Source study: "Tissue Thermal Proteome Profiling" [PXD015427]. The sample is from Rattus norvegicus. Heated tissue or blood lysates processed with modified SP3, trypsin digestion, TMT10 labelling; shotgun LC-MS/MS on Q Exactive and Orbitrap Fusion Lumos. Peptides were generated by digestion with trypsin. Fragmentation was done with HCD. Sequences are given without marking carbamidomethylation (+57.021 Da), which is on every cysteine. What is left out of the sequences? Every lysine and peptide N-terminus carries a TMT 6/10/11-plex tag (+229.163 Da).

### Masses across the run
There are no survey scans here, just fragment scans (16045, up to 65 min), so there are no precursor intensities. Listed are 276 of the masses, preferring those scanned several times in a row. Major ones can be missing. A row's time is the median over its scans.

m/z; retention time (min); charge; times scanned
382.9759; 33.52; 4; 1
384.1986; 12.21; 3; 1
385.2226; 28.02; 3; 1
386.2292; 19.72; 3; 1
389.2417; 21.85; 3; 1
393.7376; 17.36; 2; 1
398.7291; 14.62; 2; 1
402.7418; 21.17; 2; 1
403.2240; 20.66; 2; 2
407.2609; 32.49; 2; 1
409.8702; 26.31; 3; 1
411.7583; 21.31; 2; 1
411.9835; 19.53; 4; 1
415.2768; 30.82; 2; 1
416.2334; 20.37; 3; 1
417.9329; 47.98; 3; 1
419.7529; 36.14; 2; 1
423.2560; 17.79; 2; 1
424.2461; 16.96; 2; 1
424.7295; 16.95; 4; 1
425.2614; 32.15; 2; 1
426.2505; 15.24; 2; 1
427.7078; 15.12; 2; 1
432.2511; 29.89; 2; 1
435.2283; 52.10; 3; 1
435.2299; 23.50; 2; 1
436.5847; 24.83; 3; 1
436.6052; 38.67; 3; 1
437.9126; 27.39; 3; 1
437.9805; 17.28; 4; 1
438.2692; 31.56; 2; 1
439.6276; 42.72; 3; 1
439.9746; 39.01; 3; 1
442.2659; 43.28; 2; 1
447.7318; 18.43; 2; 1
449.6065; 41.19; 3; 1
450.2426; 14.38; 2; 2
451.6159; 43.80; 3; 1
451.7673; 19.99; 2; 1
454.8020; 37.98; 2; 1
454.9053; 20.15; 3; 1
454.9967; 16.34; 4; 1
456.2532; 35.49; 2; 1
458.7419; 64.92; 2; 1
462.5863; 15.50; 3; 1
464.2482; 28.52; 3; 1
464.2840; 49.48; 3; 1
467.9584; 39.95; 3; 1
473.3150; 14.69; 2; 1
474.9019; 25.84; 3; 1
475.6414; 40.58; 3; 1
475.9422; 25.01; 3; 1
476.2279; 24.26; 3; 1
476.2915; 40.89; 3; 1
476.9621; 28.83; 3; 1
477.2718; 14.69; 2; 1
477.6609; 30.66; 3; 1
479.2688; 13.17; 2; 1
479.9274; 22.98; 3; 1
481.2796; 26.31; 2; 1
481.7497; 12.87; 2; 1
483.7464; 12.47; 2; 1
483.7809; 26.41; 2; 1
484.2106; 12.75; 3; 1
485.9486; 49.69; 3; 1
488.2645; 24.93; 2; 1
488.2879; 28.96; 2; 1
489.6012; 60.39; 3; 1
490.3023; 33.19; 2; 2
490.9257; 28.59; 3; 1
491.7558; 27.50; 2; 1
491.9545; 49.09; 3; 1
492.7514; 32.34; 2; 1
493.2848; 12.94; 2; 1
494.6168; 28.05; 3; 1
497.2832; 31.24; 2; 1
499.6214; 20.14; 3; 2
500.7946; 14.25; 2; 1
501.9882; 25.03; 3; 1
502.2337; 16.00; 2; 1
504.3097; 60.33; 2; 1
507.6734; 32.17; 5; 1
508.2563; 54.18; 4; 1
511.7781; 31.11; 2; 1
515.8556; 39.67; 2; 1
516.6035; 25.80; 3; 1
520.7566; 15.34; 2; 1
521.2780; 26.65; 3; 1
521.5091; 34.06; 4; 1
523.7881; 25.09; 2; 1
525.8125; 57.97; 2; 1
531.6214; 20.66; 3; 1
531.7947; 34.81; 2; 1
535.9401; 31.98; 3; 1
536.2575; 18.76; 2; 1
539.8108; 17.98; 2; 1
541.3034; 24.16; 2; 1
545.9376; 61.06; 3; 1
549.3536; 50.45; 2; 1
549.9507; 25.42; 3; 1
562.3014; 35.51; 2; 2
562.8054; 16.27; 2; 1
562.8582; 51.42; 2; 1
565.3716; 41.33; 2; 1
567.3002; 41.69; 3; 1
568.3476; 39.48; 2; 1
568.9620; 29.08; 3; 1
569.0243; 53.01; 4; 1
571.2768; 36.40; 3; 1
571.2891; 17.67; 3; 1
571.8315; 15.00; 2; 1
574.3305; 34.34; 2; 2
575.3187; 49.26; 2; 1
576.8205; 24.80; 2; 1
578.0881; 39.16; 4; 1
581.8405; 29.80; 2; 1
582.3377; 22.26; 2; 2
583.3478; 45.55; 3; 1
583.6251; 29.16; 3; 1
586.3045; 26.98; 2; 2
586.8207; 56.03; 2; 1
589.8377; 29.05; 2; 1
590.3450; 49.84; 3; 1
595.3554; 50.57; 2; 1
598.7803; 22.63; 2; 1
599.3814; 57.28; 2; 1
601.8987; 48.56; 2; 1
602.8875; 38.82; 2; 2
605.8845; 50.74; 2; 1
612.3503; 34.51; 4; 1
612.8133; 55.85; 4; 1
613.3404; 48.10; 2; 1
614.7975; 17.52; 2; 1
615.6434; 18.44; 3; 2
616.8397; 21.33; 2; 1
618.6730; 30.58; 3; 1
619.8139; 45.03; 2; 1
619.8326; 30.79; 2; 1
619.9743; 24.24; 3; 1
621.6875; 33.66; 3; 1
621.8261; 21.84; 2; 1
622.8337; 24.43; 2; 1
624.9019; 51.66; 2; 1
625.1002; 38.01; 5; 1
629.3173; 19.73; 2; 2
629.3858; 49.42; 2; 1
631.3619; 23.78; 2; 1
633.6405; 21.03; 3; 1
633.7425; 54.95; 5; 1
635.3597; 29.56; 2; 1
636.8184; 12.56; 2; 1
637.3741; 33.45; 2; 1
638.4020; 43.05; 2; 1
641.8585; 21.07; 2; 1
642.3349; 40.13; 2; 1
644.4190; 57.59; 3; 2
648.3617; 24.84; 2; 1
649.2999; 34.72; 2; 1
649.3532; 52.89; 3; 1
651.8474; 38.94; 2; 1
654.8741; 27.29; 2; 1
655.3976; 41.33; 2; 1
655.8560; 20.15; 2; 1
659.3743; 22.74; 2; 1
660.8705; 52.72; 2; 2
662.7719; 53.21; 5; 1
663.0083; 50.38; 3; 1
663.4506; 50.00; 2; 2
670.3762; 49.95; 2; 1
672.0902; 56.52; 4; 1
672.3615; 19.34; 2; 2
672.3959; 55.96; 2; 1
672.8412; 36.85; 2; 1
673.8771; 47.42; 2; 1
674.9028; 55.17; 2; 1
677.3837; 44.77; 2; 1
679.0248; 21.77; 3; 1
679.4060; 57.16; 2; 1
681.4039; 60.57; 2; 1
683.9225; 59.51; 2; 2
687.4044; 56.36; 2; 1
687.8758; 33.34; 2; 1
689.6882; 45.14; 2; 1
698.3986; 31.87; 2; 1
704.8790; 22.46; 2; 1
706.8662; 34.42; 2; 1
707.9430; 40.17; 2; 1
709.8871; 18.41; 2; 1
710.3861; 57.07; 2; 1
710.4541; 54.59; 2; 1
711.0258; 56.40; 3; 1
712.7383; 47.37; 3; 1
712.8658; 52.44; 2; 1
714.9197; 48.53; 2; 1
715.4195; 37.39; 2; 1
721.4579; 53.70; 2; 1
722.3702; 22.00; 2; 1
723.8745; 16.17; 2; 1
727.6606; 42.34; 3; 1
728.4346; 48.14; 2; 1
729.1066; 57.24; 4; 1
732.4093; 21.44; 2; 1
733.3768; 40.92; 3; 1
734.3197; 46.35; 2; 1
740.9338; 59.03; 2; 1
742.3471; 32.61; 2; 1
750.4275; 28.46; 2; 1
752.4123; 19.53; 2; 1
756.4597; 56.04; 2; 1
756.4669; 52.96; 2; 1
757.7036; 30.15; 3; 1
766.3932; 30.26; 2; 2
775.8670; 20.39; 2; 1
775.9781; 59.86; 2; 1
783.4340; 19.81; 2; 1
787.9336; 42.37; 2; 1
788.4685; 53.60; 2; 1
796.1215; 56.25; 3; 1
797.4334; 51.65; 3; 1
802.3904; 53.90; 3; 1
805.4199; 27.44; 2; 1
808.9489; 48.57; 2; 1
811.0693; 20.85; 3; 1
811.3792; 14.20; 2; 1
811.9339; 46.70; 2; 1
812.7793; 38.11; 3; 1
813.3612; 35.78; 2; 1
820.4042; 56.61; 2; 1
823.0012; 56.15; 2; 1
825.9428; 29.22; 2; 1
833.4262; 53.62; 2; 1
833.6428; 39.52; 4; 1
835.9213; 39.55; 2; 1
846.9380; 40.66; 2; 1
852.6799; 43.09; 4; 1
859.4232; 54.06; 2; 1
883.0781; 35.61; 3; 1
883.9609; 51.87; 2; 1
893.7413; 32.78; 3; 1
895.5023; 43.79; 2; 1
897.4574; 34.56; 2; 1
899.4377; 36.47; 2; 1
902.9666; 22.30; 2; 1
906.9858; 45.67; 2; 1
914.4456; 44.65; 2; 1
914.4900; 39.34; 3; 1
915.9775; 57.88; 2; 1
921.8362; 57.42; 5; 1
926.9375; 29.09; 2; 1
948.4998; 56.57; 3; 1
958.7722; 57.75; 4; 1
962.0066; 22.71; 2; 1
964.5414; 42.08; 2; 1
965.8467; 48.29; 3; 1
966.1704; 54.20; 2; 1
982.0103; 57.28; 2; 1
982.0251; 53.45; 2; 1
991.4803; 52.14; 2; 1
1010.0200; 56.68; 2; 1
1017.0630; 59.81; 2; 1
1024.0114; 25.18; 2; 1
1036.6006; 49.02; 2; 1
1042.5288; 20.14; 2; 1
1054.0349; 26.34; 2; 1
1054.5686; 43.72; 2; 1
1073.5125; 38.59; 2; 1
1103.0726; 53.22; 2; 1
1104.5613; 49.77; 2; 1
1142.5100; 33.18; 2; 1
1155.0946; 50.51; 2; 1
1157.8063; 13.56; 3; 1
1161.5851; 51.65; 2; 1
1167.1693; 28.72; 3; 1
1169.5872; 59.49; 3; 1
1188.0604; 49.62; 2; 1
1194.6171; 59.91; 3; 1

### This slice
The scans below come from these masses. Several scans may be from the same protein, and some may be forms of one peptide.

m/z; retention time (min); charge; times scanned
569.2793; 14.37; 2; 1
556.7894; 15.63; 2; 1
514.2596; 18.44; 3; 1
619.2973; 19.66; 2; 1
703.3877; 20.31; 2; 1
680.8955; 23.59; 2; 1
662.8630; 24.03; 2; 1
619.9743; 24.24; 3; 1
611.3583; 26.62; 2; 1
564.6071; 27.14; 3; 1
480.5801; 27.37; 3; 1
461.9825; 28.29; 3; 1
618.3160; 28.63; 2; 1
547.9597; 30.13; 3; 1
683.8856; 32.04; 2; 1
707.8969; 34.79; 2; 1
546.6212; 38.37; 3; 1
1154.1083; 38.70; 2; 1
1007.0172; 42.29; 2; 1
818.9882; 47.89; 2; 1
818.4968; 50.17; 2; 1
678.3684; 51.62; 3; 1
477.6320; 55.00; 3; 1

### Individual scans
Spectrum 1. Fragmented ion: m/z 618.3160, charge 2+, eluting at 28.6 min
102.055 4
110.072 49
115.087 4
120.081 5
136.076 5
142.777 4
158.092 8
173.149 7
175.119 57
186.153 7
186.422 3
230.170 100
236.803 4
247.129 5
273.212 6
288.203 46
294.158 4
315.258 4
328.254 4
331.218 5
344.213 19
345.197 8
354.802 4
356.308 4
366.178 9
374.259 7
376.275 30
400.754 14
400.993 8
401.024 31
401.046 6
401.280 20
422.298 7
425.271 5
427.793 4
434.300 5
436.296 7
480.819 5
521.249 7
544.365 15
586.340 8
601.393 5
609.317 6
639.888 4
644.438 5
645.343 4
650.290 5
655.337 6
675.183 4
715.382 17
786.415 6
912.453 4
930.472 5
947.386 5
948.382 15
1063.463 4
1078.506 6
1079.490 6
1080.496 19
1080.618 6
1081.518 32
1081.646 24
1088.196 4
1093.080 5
Peptide: NLEEAGSMR
Match confidence: near certain, 99%
Also possible: none
Annotation: E immonium 102.055, y1-NH3 158.092, y1 175.119, tag ion 230.170, b1 344.213, y5 521.249, b3 586.340, y6 650.290, b4 715.382, b5 786.415, b7-H2O 912.453, b7 930.472

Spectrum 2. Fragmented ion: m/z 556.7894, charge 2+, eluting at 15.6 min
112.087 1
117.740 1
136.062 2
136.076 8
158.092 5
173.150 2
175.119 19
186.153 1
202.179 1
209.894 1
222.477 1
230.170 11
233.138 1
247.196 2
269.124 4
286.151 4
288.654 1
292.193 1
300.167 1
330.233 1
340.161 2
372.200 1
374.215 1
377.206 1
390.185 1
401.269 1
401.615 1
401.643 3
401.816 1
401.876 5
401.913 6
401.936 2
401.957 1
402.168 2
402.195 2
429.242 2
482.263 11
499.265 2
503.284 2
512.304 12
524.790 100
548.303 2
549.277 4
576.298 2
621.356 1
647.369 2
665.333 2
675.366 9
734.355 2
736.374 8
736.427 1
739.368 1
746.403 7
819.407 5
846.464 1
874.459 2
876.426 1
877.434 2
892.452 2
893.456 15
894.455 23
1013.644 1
Peptide: M(ox)AQYAQR
Match confidence: near certain, 98%
Also possible: none
Annotation: R-NH3 immonium 112.087, Y immonium 136.076, y1-NH3 158.092, y1 175.119, tag ion 230.170, y2-NH3 286.151, y3 374.215, b1 377.206, b3-CH4SO 512.304, precursor-CH4SO²⁺ 524.790, a3 548.303, b3 576.298, y5 665.333, b4-CH4SO 675.366, y6 736.374, b4 739.368, b5-CH4SO 746.403, b6-CH4SO 874.459

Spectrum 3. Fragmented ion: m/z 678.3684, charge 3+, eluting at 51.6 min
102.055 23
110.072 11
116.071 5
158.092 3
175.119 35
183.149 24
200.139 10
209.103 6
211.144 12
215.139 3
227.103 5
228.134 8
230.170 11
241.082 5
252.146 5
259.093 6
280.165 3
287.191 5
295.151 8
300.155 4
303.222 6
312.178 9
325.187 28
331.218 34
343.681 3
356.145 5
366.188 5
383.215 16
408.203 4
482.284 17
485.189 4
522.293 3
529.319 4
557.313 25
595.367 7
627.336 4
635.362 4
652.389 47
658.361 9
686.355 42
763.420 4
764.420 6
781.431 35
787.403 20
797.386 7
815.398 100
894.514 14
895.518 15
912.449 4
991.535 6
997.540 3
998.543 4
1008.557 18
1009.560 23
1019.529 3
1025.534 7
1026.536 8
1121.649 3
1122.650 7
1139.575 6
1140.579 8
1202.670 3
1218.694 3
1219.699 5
Peptide: TPEEEPLNLEGLVAHR
Match confidence: near certain, 99%
Also possible: none
Annotation: E immonium 102.055, H immonium 110.072, y1-NH3 158.092, y1 175.119, internal PL-CO 183.149, internal LN-CO 200.139, internal AH 209.103, internal PL 211.144, internal PE 227.103, internal LN 228.134, tag ion 230.170, internal EE-H2O 241.082, internal EE 259.093, y2-NH3 295.151, internal LEG 300.155, a1 303.222, y2 312.178, internal PLN 325.187, b1 331.218, internal PEE 356.145, y3-NH3 366.188, y3 383.215, y4 482.284, internal PEEE 485.189, a3 529.319, b3 557.313, y5 595.367, y6-NH3 635.362, y6 652.389, a4 658.361, b4 686.355, y7-H2O 763.420, y7 781.431, a5 787.403, b5-H2O 797.386, b5 815.398, y8 894.514, y8+i 895.518, b6 912.449, y9-NH3 991.535, a7 997.540, y9 1008.557, y9+i 1009.560, b7 1025.534, b7+i 1026.536, y10 1121.649, b8 1139.575, b8+i 1140.579, y11 1218.694

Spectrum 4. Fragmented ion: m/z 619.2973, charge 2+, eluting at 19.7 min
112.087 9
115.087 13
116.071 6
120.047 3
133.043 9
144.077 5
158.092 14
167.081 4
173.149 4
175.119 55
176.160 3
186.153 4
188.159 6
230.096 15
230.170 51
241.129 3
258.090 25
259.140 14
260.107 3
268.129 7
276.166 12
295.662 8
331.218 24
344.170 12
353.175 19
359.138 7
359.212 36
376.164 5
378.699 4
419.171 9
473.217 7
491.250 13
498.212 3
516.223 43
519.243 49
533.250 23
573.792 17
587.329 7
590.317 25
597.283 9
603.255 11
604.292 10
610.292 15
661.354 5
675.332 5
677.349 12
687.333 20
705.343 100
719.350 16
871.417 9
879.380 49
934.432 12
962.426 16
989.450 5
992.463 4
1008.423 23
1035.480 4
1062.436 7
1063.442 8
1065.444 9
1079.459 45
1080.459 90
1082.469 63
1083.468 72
Peptide: ECVSPCTR
Match confidence: near certain, 98%
Also possible: none
Annotation: R-NH3 immonium 112.087, C(cam) immonium 133.043, y1-NH3 158.092, y1 175.119, internal PC-CO 230.096, tag ion 230.170, internal PC 258.090, y2-NH3 259.140, internal CV 260.107, y2 276.166, a1 331.218, internal PCT 359.138, b1 359.212, y3-NH3 419.171, a2 491.250, y4-NH3 516.223, b2 519.243, y4 533.250, a3 590.317, y5-NH3 603.255, precursor-H2O²⁺ 610.292, a4 677.349, b4-H2O 687.333, b4 705.343, y6 719.350, y7 879.380, a6 934.432, b6 962.426

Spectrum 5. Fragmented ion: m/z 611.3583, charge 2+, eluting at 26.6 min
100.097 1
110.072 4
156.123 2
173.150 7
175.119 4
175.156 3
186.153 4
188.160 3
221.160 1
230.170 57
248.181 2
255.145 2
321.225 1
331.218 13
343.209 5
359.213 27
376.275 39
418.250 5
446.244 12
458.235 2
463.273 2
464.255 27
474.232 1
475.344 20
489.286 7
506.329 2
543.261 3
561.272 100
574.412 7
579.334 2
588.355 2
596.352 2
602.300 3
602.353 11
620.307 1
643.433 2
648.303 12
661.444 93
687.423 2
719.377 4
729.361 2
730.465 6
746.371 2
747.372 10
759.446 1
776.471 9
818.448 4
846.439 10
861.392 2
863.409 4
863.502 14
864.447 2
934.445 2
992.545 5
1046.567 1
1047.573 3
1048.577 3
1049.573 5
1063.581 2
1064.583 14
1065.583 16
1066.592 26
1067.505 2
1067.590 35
Peptide: ESN(deam)SVVK
Match confidence: near certain, 99%
Also possible: none
Annotation: tag ion 230.170, a1 331.218, b1 359.213, y1 376.275, a2 418.250, b2 446.244, y2 475.344, b3-H2O 543.261, b3 561.272, y3 574.412, precursor-H2O²⁺ 602.353, a4 620.307, y4-H2O 643.433, b4 648.303, y4 661.444, a5 719.377, b5-H2O 729.361, b5 747.372, y5-NH3 759.446, y5 776.471, a6 818.448, b6 846.439, y6 863.502

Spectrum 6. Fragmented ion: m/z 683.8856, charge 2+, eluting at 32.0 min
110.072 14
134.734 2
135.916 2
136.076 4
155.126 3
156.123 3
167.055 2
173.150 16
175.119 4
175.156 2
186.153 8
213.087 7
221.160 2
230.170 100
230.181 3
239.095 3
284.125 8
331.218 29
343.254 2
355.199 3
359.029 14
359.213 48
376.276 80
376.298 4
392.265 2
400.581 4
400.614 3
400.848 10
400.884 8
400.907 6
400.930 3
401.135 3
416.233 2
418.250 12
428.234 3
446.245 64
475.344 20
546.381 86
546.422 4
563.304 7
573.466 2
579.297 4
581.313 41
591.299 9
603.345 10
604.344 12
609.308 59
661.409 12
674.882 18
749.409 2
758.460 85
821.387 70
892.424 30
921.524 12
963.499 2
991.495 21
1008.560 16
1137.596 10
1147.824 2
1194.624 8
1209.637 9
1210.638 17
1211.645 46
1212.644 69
Peptide: ESYPDAVK
Match confidence: near certain, 99%
Also possible: none
Annotation: Y immonium 136.076, internal PD 213.087, tag ion 230.170, internal PDA 284.125, a1 331.218, b1 359.213, y1 376.276, a2 418.250, b2-H2O 428.234, b2 446.245, y2 475.344, y3 546.381, a3 581.313, b3-H2O 591.299, b3 609.308, y4 661.409, precursor-H2O²⁺ 674.882, y5 758.460, b5 821.387, b6 892.424, y6 921.524, a7 963.499, b7 991.495, y7 1008.560

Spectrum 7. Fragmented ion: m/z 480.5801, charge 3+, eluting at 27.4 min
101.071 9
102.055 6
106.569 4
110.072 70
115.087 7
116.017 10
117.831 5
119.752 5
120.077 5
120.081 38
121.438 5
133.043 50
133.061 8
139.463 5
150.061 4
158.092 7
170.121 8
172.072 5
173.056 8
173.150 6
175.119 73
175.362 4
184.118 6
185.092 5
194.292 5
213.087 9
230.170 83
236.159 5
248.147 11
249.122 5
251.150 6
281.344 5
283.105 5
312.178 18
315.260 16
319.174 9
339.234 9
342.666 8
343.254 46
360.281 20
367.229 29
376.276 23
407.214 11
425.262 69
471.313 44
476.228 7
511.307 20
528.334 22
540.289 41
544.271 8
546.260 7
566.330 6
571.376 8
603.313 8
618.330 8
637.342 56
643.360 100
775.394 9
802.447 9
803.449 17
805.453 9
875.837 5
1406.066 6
Peptide: LQGDCPDLHR
Match confidence: near certain, 99%
Also possible: none
Annotation: Q immonium 101.071, H immonium 110.072, C(cam) immonium 133.043, y1-NH3 158.092, internal GD 173.056, y1 175.119, internal PD-CO 185.092, internal PD 213.087, tag ion 230.170, internal LH 251.150, y2 312.178, a1 315.260, y5²⁺ 319.174, b1 343.254, y3 425.262, b2 471.313, b3-NH3 511.307, b3 528.334, y4 540.289, y5 637.342, b4 643.360

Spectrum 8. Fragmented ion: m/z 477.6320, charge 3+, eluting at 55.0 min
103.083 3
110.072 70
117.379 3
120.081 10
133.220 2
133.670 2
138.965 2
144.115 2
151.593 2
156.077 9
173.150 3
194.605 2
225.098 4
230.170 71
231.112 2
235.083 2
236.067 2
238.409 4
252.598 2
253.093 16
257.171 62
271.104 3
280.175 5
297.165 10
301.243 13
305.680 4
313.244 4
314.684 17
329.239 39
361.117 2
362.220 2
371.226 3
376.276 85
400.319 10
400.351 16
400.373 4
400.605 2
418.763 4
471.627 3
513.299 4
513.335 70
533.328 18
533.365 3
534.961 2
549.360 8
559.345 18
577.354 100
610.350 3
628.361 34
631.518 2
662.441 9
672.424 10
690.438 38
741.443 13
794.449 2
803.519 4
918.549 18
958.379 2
Peptide: VFTLLDHK
Match confidence: near certain, 99%
Also possible: none
Annotation: H immonium 110.072, F immonium 120.081, internal DH-CO 225.098, tag ion 230.170, internal DH 253.093, y2²⁺ 257.171, a1 301.243, y3-H2O²⁺ 305.680, y3²⁺ 314.684, b1 329.239, y4-H2O²⁺ 362.220, y4²⁺ 371.226, y1 376.276, y5-H2O²⁺ 418.763, precursor-H2O³⁺ 471.627, y2 513.335, a3 549.360, b3-H2O 559.345, b3 577.354, y3-H2O 610.350, y3 628.361, a4 662.441, b4-H2O 672.424, b4 690.438, y4 741.443, b5 803.519, b6 918.549

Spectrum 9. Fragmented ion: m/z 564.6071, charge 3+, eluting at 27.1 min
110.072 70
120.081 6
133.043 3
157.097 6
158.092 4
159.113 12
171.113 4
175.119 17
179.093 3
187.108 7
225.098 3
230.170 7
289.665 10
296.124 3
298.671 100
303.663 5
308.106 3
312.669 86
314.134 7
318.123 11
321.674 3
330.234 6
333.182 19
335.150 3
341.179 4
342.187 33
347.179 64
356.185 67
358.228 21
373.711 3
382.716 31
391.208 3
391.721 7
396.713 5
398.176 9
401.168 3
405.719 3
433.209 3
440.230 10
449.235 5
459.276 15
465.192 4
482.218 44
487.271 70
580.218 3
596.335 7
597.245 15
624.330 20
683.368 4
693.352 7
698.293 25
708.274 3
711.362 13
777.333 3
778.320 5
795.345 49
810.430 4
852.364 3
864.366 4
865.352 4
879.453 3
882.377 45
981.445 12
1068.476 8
Peptide: QEHSVSPTDFCR
Match confidence: near certain, 99%
Also possible: none
Annotation: H immonium 110.072, F immonium 120.081, C(cam) immonium 133.043, y1-NH3 158.092, internal SV-CO 159.113, y1 175.119, internal SV 187.108, internal HS 225.098, tag ion 230.170, internal PTD-H2O 296.124, b3-H2O²⁺ 303.663, internal FC 308.106, b3²⁺ 312.669, internal PTD 314.134, y2-NH3 318.123, a1 330.234, y2 335.150, b4-H2O²⁺ 347.179, b4²⁺ 356.185, b1 358.228, b5-H2O²⁺ 396.713, y6²⁺ 398.176, internal SPTD 401.168, b5²⁺ 405.719, b6-H2O²⁺ 440.230, b6²⁺ 449.235, a2 459.276, y3-NH3 465.192, y3 482.218, b2 487.271, y4-NH3 580.218, a3 596.335, y4 597.245, b3 624.330, a4 683.368, b4-H2O 693.352, y5 698.293, b4 711.362, y6-H2O 777.333, y6-NH3 778.320, y6 795.345, b5 810.430, y7-H2O 864.366, y7-NH3 865.352, b6-H2O 879.453, y7 882.377, y8 981.445, y9 1068.476

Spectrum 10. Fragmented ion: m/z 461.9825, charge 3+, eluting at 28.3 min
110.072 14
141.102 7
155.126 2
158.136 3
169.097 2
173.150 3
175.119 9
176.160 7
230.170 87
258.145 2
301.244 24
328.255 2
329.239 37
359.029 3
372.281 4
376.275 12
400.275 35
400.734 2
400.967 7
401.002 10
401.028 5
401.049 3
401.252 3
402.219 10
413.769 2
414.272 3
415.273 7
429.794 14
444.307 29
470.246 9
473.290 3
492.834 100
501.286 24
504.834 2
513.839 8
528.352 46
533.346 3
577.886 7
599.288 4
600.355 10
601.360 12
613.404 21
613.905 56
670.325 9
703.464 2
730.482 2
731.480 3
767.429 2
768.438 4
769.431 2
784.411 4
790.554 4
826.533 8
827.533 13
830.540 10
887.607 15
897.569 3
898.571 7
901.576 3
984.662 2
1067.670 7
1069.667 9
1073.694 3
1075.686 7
Peptide: VAPPGKK
Match confidence: very likely, 95%
Also possible: none
Annotation: internal AP-CO 141.102, internal AP 169.097, tag ion 230.170, a1 301.244, b1 329.239, a2 372.281, y1 376.275, b2 400.275, y4²⁺ 444.307, y5²⁺ 492.834, b6²⁺ 504.834, y6²⁺ 528.352, y3 790.554, y4 887.607, y5 984.662

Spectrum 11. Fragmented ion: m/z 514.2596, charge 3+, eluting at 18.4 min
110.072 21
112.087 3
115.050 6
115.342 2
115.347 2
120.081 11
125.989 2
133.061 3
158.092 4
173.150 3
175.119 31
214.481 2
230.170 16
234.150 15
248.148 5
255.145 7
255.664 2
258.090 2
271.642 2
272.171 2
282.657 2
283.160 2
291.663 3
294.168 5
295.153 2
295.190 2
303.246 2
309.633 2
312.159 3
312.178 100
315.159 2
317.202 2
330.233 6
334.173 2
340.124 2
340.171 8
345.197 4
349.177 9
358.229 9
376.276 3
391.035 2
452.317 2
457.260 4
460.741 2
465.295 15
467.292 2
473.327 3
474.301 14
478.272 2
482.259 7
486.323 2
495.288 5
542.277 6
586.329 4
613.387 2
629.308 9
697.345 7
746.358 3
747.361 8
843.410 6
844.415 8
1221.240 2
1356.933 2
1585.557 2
Peptide: QHSDPCSLNPR selected as M+1
Match confidence: near certain, 99%
Also possible: none
Annotation: H immonium 110.072, R-NH3 immonium 112.087, y1-NH3 158.092, y1 175.119, tag ion 230.170, b2²⁺ 248.148, y2-NH3 255.145, y2 272.171, b3-H2O²⁺ 282.657, b3-H2O²⁺+i 283.160, b3²⁺ 291.663, a1 330.233, internal HSD 340.124, b4-H2O²⁺ 340.171, b4²⁺ 349.177, b1 358.229, a2 467.292, b2 495.288, y5 586.329, b4 697.345, y6 746.358, y6+i 747.361, y7 843.410, y7+i 844.415

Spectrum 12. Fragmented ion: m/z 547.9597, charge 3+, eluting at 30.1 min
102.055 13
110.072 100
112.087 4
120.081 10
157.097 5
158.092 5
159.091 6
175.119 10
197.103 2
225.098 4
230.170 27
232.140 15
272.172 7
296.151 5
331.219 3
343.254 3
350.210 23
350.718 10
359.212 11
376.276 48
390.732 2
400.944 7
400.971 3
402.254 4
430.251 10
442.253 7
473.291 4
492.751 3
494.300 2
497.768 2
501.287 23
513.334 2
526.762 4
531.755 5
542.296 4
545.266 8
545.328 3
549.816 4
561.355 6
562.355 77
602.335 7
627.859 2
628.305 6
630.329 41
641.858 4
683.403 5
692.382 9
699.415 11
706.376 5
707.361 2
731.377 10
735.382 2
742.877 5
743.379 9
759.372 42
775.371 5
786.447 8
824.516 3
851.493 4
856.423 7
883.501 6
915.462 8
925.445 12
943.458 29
Peptide: EAAEEPSHWK
Match confidence: near certain, 99%
Also possible: none
Annotation: E immonium 102.055, H immonium 110.072, W immonium 159.091, internal SH-CO 197.103, internal SH 225.098, tag ion 230.170, a1 331.219, y3²⁺ 350.210, b1 359.212, y1 376.276, a2 402.254, b2 430.251, y5²⁺ 442.253, a3 473.291, y6-H2O²⁺ 497.768, b3 501.287, b8-H2O²⁺ 531.755, y2-NH3 545.328, y2 562.355, a4 602.335, b4 630.329, y3 699.415, a5 731.377, b5 759.372, y4 786.447, b6 856.423, y5 883.501, a7 915.462, b7-H2O 925.445, b7 943.458

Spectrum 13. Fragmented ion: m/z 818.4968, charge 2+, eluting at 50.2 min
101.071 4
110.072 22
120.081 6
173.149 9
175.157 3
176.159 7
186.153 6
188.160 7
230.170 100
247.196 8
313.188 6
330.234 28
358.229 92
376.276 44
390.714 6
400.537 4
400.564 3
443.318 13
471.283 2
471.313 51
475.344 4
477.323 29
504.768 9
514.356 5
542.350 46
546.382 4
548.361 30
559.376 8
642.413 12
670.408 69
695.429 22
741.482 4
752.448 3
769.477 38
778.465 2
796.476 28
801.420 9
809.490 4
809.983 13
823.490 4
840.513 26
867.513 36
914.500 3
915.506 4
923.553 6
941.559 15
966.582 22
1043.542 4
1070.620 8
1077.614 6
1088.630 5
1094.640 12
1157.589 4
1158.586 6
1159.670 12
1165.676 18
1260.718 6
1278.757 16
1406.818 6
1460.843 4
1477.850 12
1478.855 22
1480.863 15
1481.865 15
Peptide: QLAQVATFATK
Match confidence: near certain, 99%
Also possible: none
Annotation: Q immonium 101.071, F immonium 120.081, tag ion 230.170, internal LAQ 313.188, a1 330.234, b1 358.229, y1 376.276, a2 443.318, b2 471.313, y2 477.323, a3 514.356, b3 542.350, y3 548.361, a4 642.413, b4 670.408, y4 695.429, a5 741.482, b5-NH3 752.448, b5 769.477, y5-H2O 778.465, y5 796.476, precursor-H2O²⁺ 809.490, precursor-NH3²⁺ 809.983, b6-NH3 823.490, b6 840.513, y6 867.513, b7-H2O 923.553, b7 941.559, y7 966.582, b8-H2O 1070.620, y8-NH3 1077.614, b8 1088.630, y8 1094.640, b9 1159.670, y9 1165.676, b10 1260.718, y10 1278.757

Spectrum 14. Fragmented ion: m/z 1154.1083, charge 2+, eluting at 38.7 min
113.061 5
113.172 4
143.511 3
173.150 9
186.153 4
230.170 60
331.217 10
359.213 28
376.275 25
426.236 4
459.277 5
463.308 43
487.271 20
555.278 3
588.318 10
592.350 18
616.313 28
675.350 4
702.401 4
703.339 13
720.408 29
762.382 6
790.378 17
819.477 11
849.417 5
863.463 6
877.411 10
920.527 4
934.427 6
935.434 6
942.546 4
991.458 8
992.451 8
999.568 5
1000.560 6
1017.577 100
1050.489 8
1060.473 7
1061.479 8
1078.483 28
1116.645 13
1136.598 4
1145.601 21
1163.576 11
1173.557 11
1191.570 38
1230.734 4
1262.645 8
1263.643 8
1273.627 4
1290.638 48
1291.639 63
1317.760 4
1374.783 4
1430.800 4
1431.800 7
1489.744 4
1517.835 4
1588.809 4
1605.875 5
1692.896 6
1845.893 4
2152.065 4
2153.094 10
Peptide: EQESSSGGSLVPTVQESK
Match confidence: near certain, 99%
Also possible: none
Annotation: tag ion 230.170, a1 331.217, b1 359.213, y1 376.275, internal PTVQ 426.236, a2 459.277, y2 463.308, b2 487.271, internal PTVQE 555.278, a3 588.318, y3 592.350, b3 616.313, a4 675.350, y4-H2O 702.401, b4 703.339, y4 720.408, a5 762.382, b5 790.378, y5 819.477, a6 849.417, b6 877.411, y6 920.527, b7 934.427, b7+i 935.434, b8 991.458, y7-H2O 999.568, y7-NH3 1000.560, y7 1017.577, a9 1050.489, b9-H2O 1060.473, b9-H2O+i 1061.479, b9 1078.483, y8 1116.645, precursor-NH3²⁺ 1145.601, a10 1163.576, b10-H2O 1173.557, b10 1191.570, a11 1262.645, a11+i 1263.643, b11 1290.638, b11+i 1291.639, y12 1430.800, y12+i 1431.800, y13 1517.835

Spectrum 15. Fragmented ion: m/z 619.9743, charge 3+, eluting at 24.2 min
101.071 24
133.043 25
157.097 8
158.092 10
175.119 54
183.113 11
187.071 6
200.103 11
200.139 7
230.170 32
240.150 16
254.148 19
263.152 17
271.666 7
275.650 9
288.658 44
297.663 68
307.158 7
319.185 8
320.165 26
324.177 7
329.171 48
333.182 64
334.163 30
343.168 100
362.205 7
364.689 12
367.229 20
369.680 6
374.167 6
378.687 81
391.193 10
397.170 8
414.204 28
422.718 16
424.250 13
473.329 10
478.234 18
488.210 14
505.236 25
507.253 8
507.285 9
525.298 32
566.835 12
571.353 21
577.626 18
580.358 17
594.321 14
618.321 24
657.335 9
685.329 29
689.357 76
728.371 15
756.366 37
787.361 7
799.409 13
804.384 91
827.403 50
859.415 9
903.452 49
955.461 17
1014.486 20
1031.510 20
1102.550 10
Peptide: HGTCAAQVDALNSER
Match confidence: near certain, 99%
Also possible: none
Annotation: Q immonium 101.071, C(cam) immonium 133.043, y1-NH3 158.092, y1 175.119, internal DA 187.071, internal AQ 200.103, tag ion 230.170, b3-H2O²⁺ 254.148, b3²⁺ 263.152, b4-H2O²⁺ 334.163, b4²⁺ 343.168, b1 367.229, b5-H2O²⁺ 369.680, y3-NH3 374.167, b5²⁺ 378.687, y3 391.193, b6²⁺ 414.204, b2 424.250, b7²⁺ 478.234, y4-NH3 488.210, y4 505.236, y9-H2O²⁺ 507.253, b3-H2O 507.285, b3 525.298, y5 618.321, a4 657.335, b4 685.329, y6 689.357, a5 728.371, b5 756.366, y7-NH3 787.361, a6 799.409, y7 804.384, b6 827.403, y8 903.452, b7 955.461, y9-NH3 1014.486, y9 1031.510, y10 1102.550

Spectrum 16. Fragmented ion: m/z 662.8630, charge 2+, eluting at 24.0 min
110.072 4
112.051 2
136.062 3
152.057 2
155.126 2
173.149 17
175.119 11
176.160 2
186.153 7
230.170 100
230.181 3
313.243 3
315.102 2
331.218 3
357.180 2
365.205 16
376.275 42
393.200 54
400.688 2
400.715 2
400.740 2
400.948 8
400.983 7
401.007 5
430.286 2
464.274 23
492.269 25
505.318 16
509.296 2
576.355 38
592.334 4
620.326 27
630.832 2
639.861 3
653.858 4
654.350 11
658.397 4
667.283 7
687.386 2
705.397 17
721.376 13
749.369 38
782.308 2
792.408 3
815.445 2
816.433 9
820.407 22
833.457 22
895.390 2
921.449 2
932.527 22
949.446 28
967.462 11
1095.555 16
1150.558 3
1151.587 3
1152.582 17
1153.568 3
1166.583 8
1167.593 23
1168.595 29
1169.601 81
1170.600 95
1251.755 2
Peptide: M(diox)VQEAEK
Match confidence: very likely, 90%
Also possible: none
Annotation: tag ion 230.170, internal VQE 357.180, a1 365.205, y1 376.275, b1 393.200, a2 464.274, b2 492.269, y2 505.318, y3 576.355, a3 592.334, b3 620.326, precursor-H2O²⁺ 653.858, precursor-NH3²⁺ 654.350, y4-H2O 687.386, y4 705.397, a4 721.376, b4 749.369, a5 792.408, y5-H2O 815.445, y5-NH3 816.433, b5 820.407, y5 833.457, a6 921.449, y6 932.527, b6 949.446

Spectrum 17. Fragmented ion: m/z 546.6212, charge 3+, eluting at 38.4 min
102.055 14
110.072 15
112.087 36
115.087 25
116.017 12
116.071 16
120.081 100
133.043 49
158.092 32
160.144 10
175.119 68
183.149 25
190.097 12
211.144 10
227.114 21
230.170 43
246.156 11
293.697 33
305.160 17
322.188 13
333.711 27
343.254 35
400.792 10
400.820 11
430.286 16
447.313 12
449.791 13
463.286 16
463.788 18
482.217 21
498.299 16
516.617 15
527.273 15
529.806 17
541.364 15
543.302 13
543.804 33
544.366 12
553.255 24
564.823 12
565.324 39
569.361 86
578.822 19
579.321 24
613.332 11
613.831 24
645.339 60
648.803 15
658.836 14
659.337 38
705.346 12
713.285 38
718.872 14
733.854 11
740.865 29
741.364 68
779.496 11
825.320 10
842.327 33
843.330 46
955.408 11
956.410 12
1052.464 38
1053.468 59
Peptide: LSRPLECACFR
Match confidence: near certain, 99%
Also possible: none
Annotation: E immonium 102.055, R-NH3 immonium 112.087, F immonium 120.081, C(cam) immonium 133.043, y1-NH3 158.092, y1 175.119, internal PL-CO 183.149, internal PL 211.144, tag ion 230.170, b3²⁺ 293.697, y2-NH3 305.160, y2 322.188, b4-NH3²⁺ 333.711, b1 343.254, b2 430.286, b6²⁺ 463.286, b6²⁺+i 463.788, y3 482.217, b7²⁺ 543.302, y4 553.255, b3-NH3 569.361, b8²⁺ 578.822, b8²⁺+i 579.321, b9²⁺ 658.836, y5 713.285, b5-NH3 779.496, y6 842.327, y7 955.408, y7+i 956.410, y8 1052.464

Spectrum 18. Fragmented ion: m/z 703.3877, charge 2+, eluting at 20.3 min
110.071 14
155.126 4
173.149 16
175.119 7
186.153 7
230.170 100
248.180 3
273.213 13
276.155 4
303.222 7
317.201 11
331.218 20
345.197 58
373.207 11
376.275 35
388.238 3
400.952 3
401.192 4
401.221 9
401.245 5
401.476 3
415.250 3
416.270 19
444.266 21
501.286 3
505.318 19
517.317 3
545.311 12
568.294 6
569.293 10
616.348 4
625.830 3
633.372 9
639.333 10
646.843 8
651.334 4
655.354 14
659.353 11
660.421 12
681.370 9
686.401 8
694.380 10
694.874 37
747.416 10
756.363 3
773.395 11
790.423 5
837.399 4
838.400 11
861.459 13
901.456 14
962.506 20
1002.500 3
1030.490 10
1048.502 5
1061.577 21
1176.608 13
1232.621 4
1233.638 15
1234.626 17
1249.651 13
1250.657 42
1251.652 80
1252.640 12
Peptide: DVTNNQEK
Match confidence: near certain, 99%
Also possible: none
Annotation: tag ion 230.170, a1 317.201, b1 345.197, y1 376.275, a2 416.270, b2 444.266, y2 505.318, a3 517.317, b3 545.311, y3-NH3 616.348, y3 633.372, b4 659.353, precursor-H2O²⁺ 694.380, precursor-NH3²⁺ 694.874, y4 747.416, b5-NH3 756.363, b5 773.395, y5 861.459, b6 901.456, y6 962.506, a7 1002.500, b7 1030.490, y7 1061.577

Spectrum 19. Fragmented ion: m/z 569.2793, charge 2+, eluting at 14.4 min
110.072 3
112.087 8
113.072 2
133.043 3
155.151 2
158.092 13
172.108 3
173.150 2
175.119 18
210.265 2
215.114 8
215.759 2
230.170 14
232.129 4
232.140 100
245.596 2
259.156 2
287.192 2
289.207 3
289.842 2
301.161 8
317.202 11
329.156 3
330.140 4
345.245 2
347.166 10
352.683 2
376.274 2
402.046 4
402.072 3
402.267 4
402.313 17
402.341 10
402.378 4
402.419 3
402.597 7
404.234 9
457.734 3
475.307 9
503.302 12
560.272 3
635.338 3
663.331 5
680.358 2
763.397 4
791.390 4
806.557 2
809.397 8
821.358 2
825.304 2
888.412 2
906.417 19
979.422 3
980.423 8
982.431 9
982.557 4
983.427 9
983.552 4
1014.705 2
Peptide: SSVCQN(deam)GR
Match confidence: near certain, 99%
Also possible: none
Annotation: R-NH3 immonium 112.087, C(cam) immonium 133.043, y1-NH3 158.092, y1 175.119, y2-NH3 215.114, tag ion 230.170, y2 232.140, a1 289.207, b1 317.202, y3-H2O 329.156, y3-NH3 330.140, y3 347.166, b2 404.234, a3 475.307, b3 503.302, precursor-H2O²⁺ 560.272, a4 635.338, b4 663.331, a5 763.397, b5 791.390, y7 821.358, b6-H2O 888.412, b6 906.417

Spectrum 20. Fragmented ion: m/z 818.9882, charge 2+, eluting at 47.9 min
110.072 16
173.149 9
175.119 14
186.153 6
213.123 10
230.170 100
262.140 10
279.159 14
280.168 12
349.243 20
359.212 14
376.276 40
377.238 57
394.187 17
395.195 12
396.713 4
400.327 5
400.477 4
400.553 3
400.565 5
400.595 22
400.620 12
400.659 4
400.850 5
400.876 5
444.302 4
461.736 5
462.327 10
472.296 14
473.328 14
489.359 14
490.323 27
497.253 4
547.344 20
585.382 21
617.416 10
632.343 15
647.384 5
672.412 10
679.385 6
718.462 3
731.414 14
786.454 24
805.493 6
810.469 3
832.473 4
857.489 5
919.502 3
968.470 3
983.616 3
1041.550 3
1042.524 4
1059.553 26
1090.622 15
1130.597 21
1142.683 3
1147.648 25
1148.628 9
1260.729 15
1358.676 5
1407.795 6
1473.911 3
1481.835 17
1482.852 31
Peptide: FLGPSTSTQIK
Match confidence: near certain, 99%
Also possible: none
Annotation: tag ion 230.170, a1 349.243, y1 376.276, b1 377.238, a2 462.327, y2 489.359, b2 490.323, b3 547.344, y3 617.416, y4 718.462, y5 805.493, precursor-NH3²⁺ 810.469, b6 832.473, b7 919.502, y8 1090.622, b9-H2O 1130.597, y9 1147.648, b9 1148.628, y10 1260.729

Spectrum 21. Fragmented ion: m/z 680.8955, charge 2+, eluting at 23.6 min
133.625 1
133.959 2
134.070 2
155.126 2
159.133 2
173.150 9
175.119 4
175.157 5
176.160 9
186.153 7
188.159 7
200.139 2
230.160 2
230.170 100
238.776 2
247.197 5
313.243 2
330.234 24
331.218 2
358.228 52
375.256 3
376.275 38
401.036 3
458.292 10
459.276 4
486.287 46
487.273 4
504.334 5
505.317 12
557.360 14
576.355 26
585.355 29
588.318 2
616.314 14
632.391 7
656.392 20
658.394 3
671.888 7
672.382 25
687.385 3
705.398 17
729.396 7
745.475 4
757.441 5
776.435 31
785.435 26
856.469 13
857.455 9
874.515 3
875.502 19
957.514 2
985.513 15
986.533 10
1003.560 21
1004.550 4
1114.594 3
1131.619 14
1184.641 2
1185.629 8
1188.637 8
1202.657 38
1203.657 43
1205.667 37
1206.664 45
Peptide: QQVAEAEK
Match confidence: near certain, 99%
Also possible: none
Annotation: tag ion 230.170, a1 330.234, b1 358.228, y1 376.275, a2 458.292, b2 486.287, y2 505.317, a3 557.360, y3 576.355, b3 585.355, b4 656.392, precursor-H2O²⁺ 671.888, precursor-NH3²⁺ 672.382, y4-H2O 687.385, y4 705.398, a5 757.441, y5 776.435, b5 785.435, b6 856.469, y6 875.502, a7 957.514, b7 985.513, y7-NH3 986.533, y7 1003.560

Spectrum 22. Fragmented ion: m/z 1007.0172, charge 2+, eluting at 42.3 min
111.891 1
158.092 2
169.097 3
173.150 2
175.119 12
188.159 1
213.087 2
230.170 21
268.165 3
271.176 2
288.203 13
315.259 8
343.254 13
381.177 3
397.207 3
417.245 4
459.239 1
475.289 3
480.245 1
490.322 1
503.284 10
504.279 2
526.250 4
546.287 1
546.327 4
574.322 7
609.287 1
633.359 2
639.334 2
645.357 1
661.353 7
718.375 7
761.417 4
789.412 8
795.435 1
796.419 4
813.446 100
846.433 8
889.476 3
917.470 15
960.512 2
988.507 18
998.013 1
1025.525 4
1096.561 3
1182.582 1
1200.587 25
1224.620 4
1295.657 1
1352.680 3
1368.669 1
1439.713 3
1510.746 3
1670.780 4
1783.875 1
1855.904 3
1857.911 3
Peptide: LCASGAGAAPDPAVEEIR
Match confidence: near certain, 99%
Also possible: none
Annotation: y1-NH3 158.092, internal AP 169.097, y1 175.119, internal PD 213.087, tag ion 230.170, internal PAV 268.165, y2-NH3 271.176, y2 288.203, a1 315.259, b1 343.254, internal APDP 381.177, internal PAVE 397.207, y3 417.245, a2 475.289, internal PDPAV 480.245, b2 503.284, internal PAVEE 526.250, y4 546.287, a3 546.327, b3 574.322, internal PDPAVE 609.287, a4 633.359, internal PAVEEI 639.334, y5 645.357, b4 661.353, b5 718.375, a6 761.417, b6 789.412, y7-H2O 795.435, y7-NH3 796.419, y7 813.446, b7 846.433, a8 889.476, b8 917.470, a9 960.512, b9 988.507, precursor-H2O²⁺ 998.013, y9 1025.525, y10 1096.561, b11-H2O 1182.582, b11 1200.587, y12 1224.620, y13 1295.657, y14 1352.680, b13 1368.669, y15 1439.713, y16 1510.746, y17 1670.780

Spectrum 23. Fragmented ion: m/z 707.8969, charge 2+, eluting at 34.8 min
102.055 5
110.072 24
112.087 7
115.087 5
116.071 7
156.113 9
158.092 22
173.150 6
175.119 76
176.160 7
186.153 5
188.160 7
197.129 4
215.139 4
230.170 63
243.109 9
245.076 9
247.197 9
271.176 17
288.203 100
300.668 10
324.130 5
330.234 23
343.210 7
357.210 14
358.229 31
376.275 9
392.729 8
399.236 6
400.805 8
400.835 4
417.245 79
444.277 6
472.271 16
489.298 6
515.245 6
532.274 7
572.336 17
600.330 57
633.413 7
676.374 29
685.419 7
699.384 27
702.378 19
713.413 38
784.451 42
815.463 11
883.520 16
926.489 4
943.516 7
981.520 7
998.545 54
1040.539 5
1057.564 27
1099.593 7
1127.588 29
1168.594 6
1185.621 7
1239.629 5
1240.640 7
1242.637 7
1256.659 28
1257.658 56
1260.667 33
Peptide: QNQIAVDEIR
Match confidence: near certain, 99%
Also possible: none
Annotation: E immonium 102.055, R-NH3 immonium 112.087, y1-NH3 158.092, y1 175.119, tag ion 230.170, internal NQ 243.109, internal DE 245.076, y2-NH3 271.176, y2 288.203, a1 330.234, b1 358.229, y3-H2O 399.236, y3 417.245, a2 444.277, b2 472.271, y4-NH3 515.245, y4 532.274, a3 572.336, b3 600.330, a4 685.419, precursor-NH3²⁺ 699.384, y6 702.378, b4 713.413, b5 784.451, y7 815.463, b6 883.520, y8-NH3 926.489, y8 943.516, b7-NH3 981.520, b7 998.545, y9-NH3 1040.539, y9 1057.564, a8 1099.593, b8 1127.588

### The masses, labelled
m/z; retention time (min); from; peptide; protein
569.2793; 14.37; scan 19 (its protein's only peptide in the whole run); SSVCQN(deam)GR; Sort1 (rests on one peptide)
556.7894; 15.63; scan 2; M(ox)AQYAQR; Dis3
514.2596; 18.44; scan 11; QHSDPCSLNPR selected as M+1; Vwf
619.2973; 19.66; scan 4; ECVSPCTR; Vwf
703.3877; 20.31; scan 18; DVTNNQEK; Dis3
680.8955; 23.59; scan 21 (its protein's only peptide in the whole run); QQVAEAEK; Surf6 (rests on one peptide)
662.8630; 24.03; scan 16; M(diox)VQEAEK; Hspa8
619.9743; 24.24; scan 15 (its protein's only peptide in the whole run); HGTCAAQVDALNSER; Rnaset2 (rests on one peptide)
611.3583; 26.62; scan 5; ESN(deam)SVVK; Copb2
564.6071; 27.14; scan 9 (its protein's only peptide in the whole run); QEHSVSPTDFCR; Rhot1 (rests on one peptide)
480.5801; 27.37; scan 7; LQGDCPDLHR; Vwf
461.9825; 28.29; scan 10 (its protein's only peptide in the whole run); VAPPGKK; Renbp (rests on one peptide)
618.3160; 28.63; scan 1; NLEEAGSMR; Tns1
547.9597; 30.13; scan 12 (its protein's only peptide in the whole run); EAAEEPSHWK; Ces1d (rests on one peptide)
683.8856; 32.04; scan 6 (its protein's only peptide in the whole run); ESYPDAVK; Nsmce1 (rests on one peptide)
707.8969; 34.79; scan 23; QNQIAVDEIR; Mpo
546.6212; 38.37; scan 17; LSRPLECACFR; Rraga
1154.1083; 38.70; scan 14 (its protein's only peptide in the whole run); EQESSSGGSLVPTVQESK; Tmx3 (rests on one peptide)
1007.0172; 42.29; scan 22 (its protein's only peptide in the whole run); LCASGAGAAPDPAVEEIR; Nubp1 (rests on one peptide)
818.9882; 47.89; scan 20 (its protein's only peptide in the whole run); FLGPSTSTQIK; Kctd18 (rests on one peptide)
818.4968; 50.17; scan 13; QLAQVATFATK; Pglyrp2
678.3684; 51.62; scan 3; TPEEEPLNLEGLVAHR; Tns1
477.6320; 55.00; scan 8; VFTLLDHK; Pglyrp2

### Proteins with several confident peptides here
- Scans 1 and 3: 2 peptides of Tensin 1 (Tns1, A0A8I6A656). These scans cover residues 144-152 and 1034-1049 of its 1916 residues.
- Scans 2 and 18: 2 peptides of DIS3 homolog, exosome endoribonuclease and 3'-5' exoribonuclease (Dis3, F7EPZ4). These scans cover residues 180-187 and 891-897 of its 1026 residues.
- Scans 4, 7 and 11: 3 peptides of von Willebrand factor (Vwf, F1M957). These scans cover residues 303-310 and 555-575 of its 2812 residues.
- Scans 8 and 13: 2 peptides of Peptidoglycan recognition protein 2 (Pglyrp2, M0R485). These scans cover residues 229-236 and 332-342 of its 522 residues.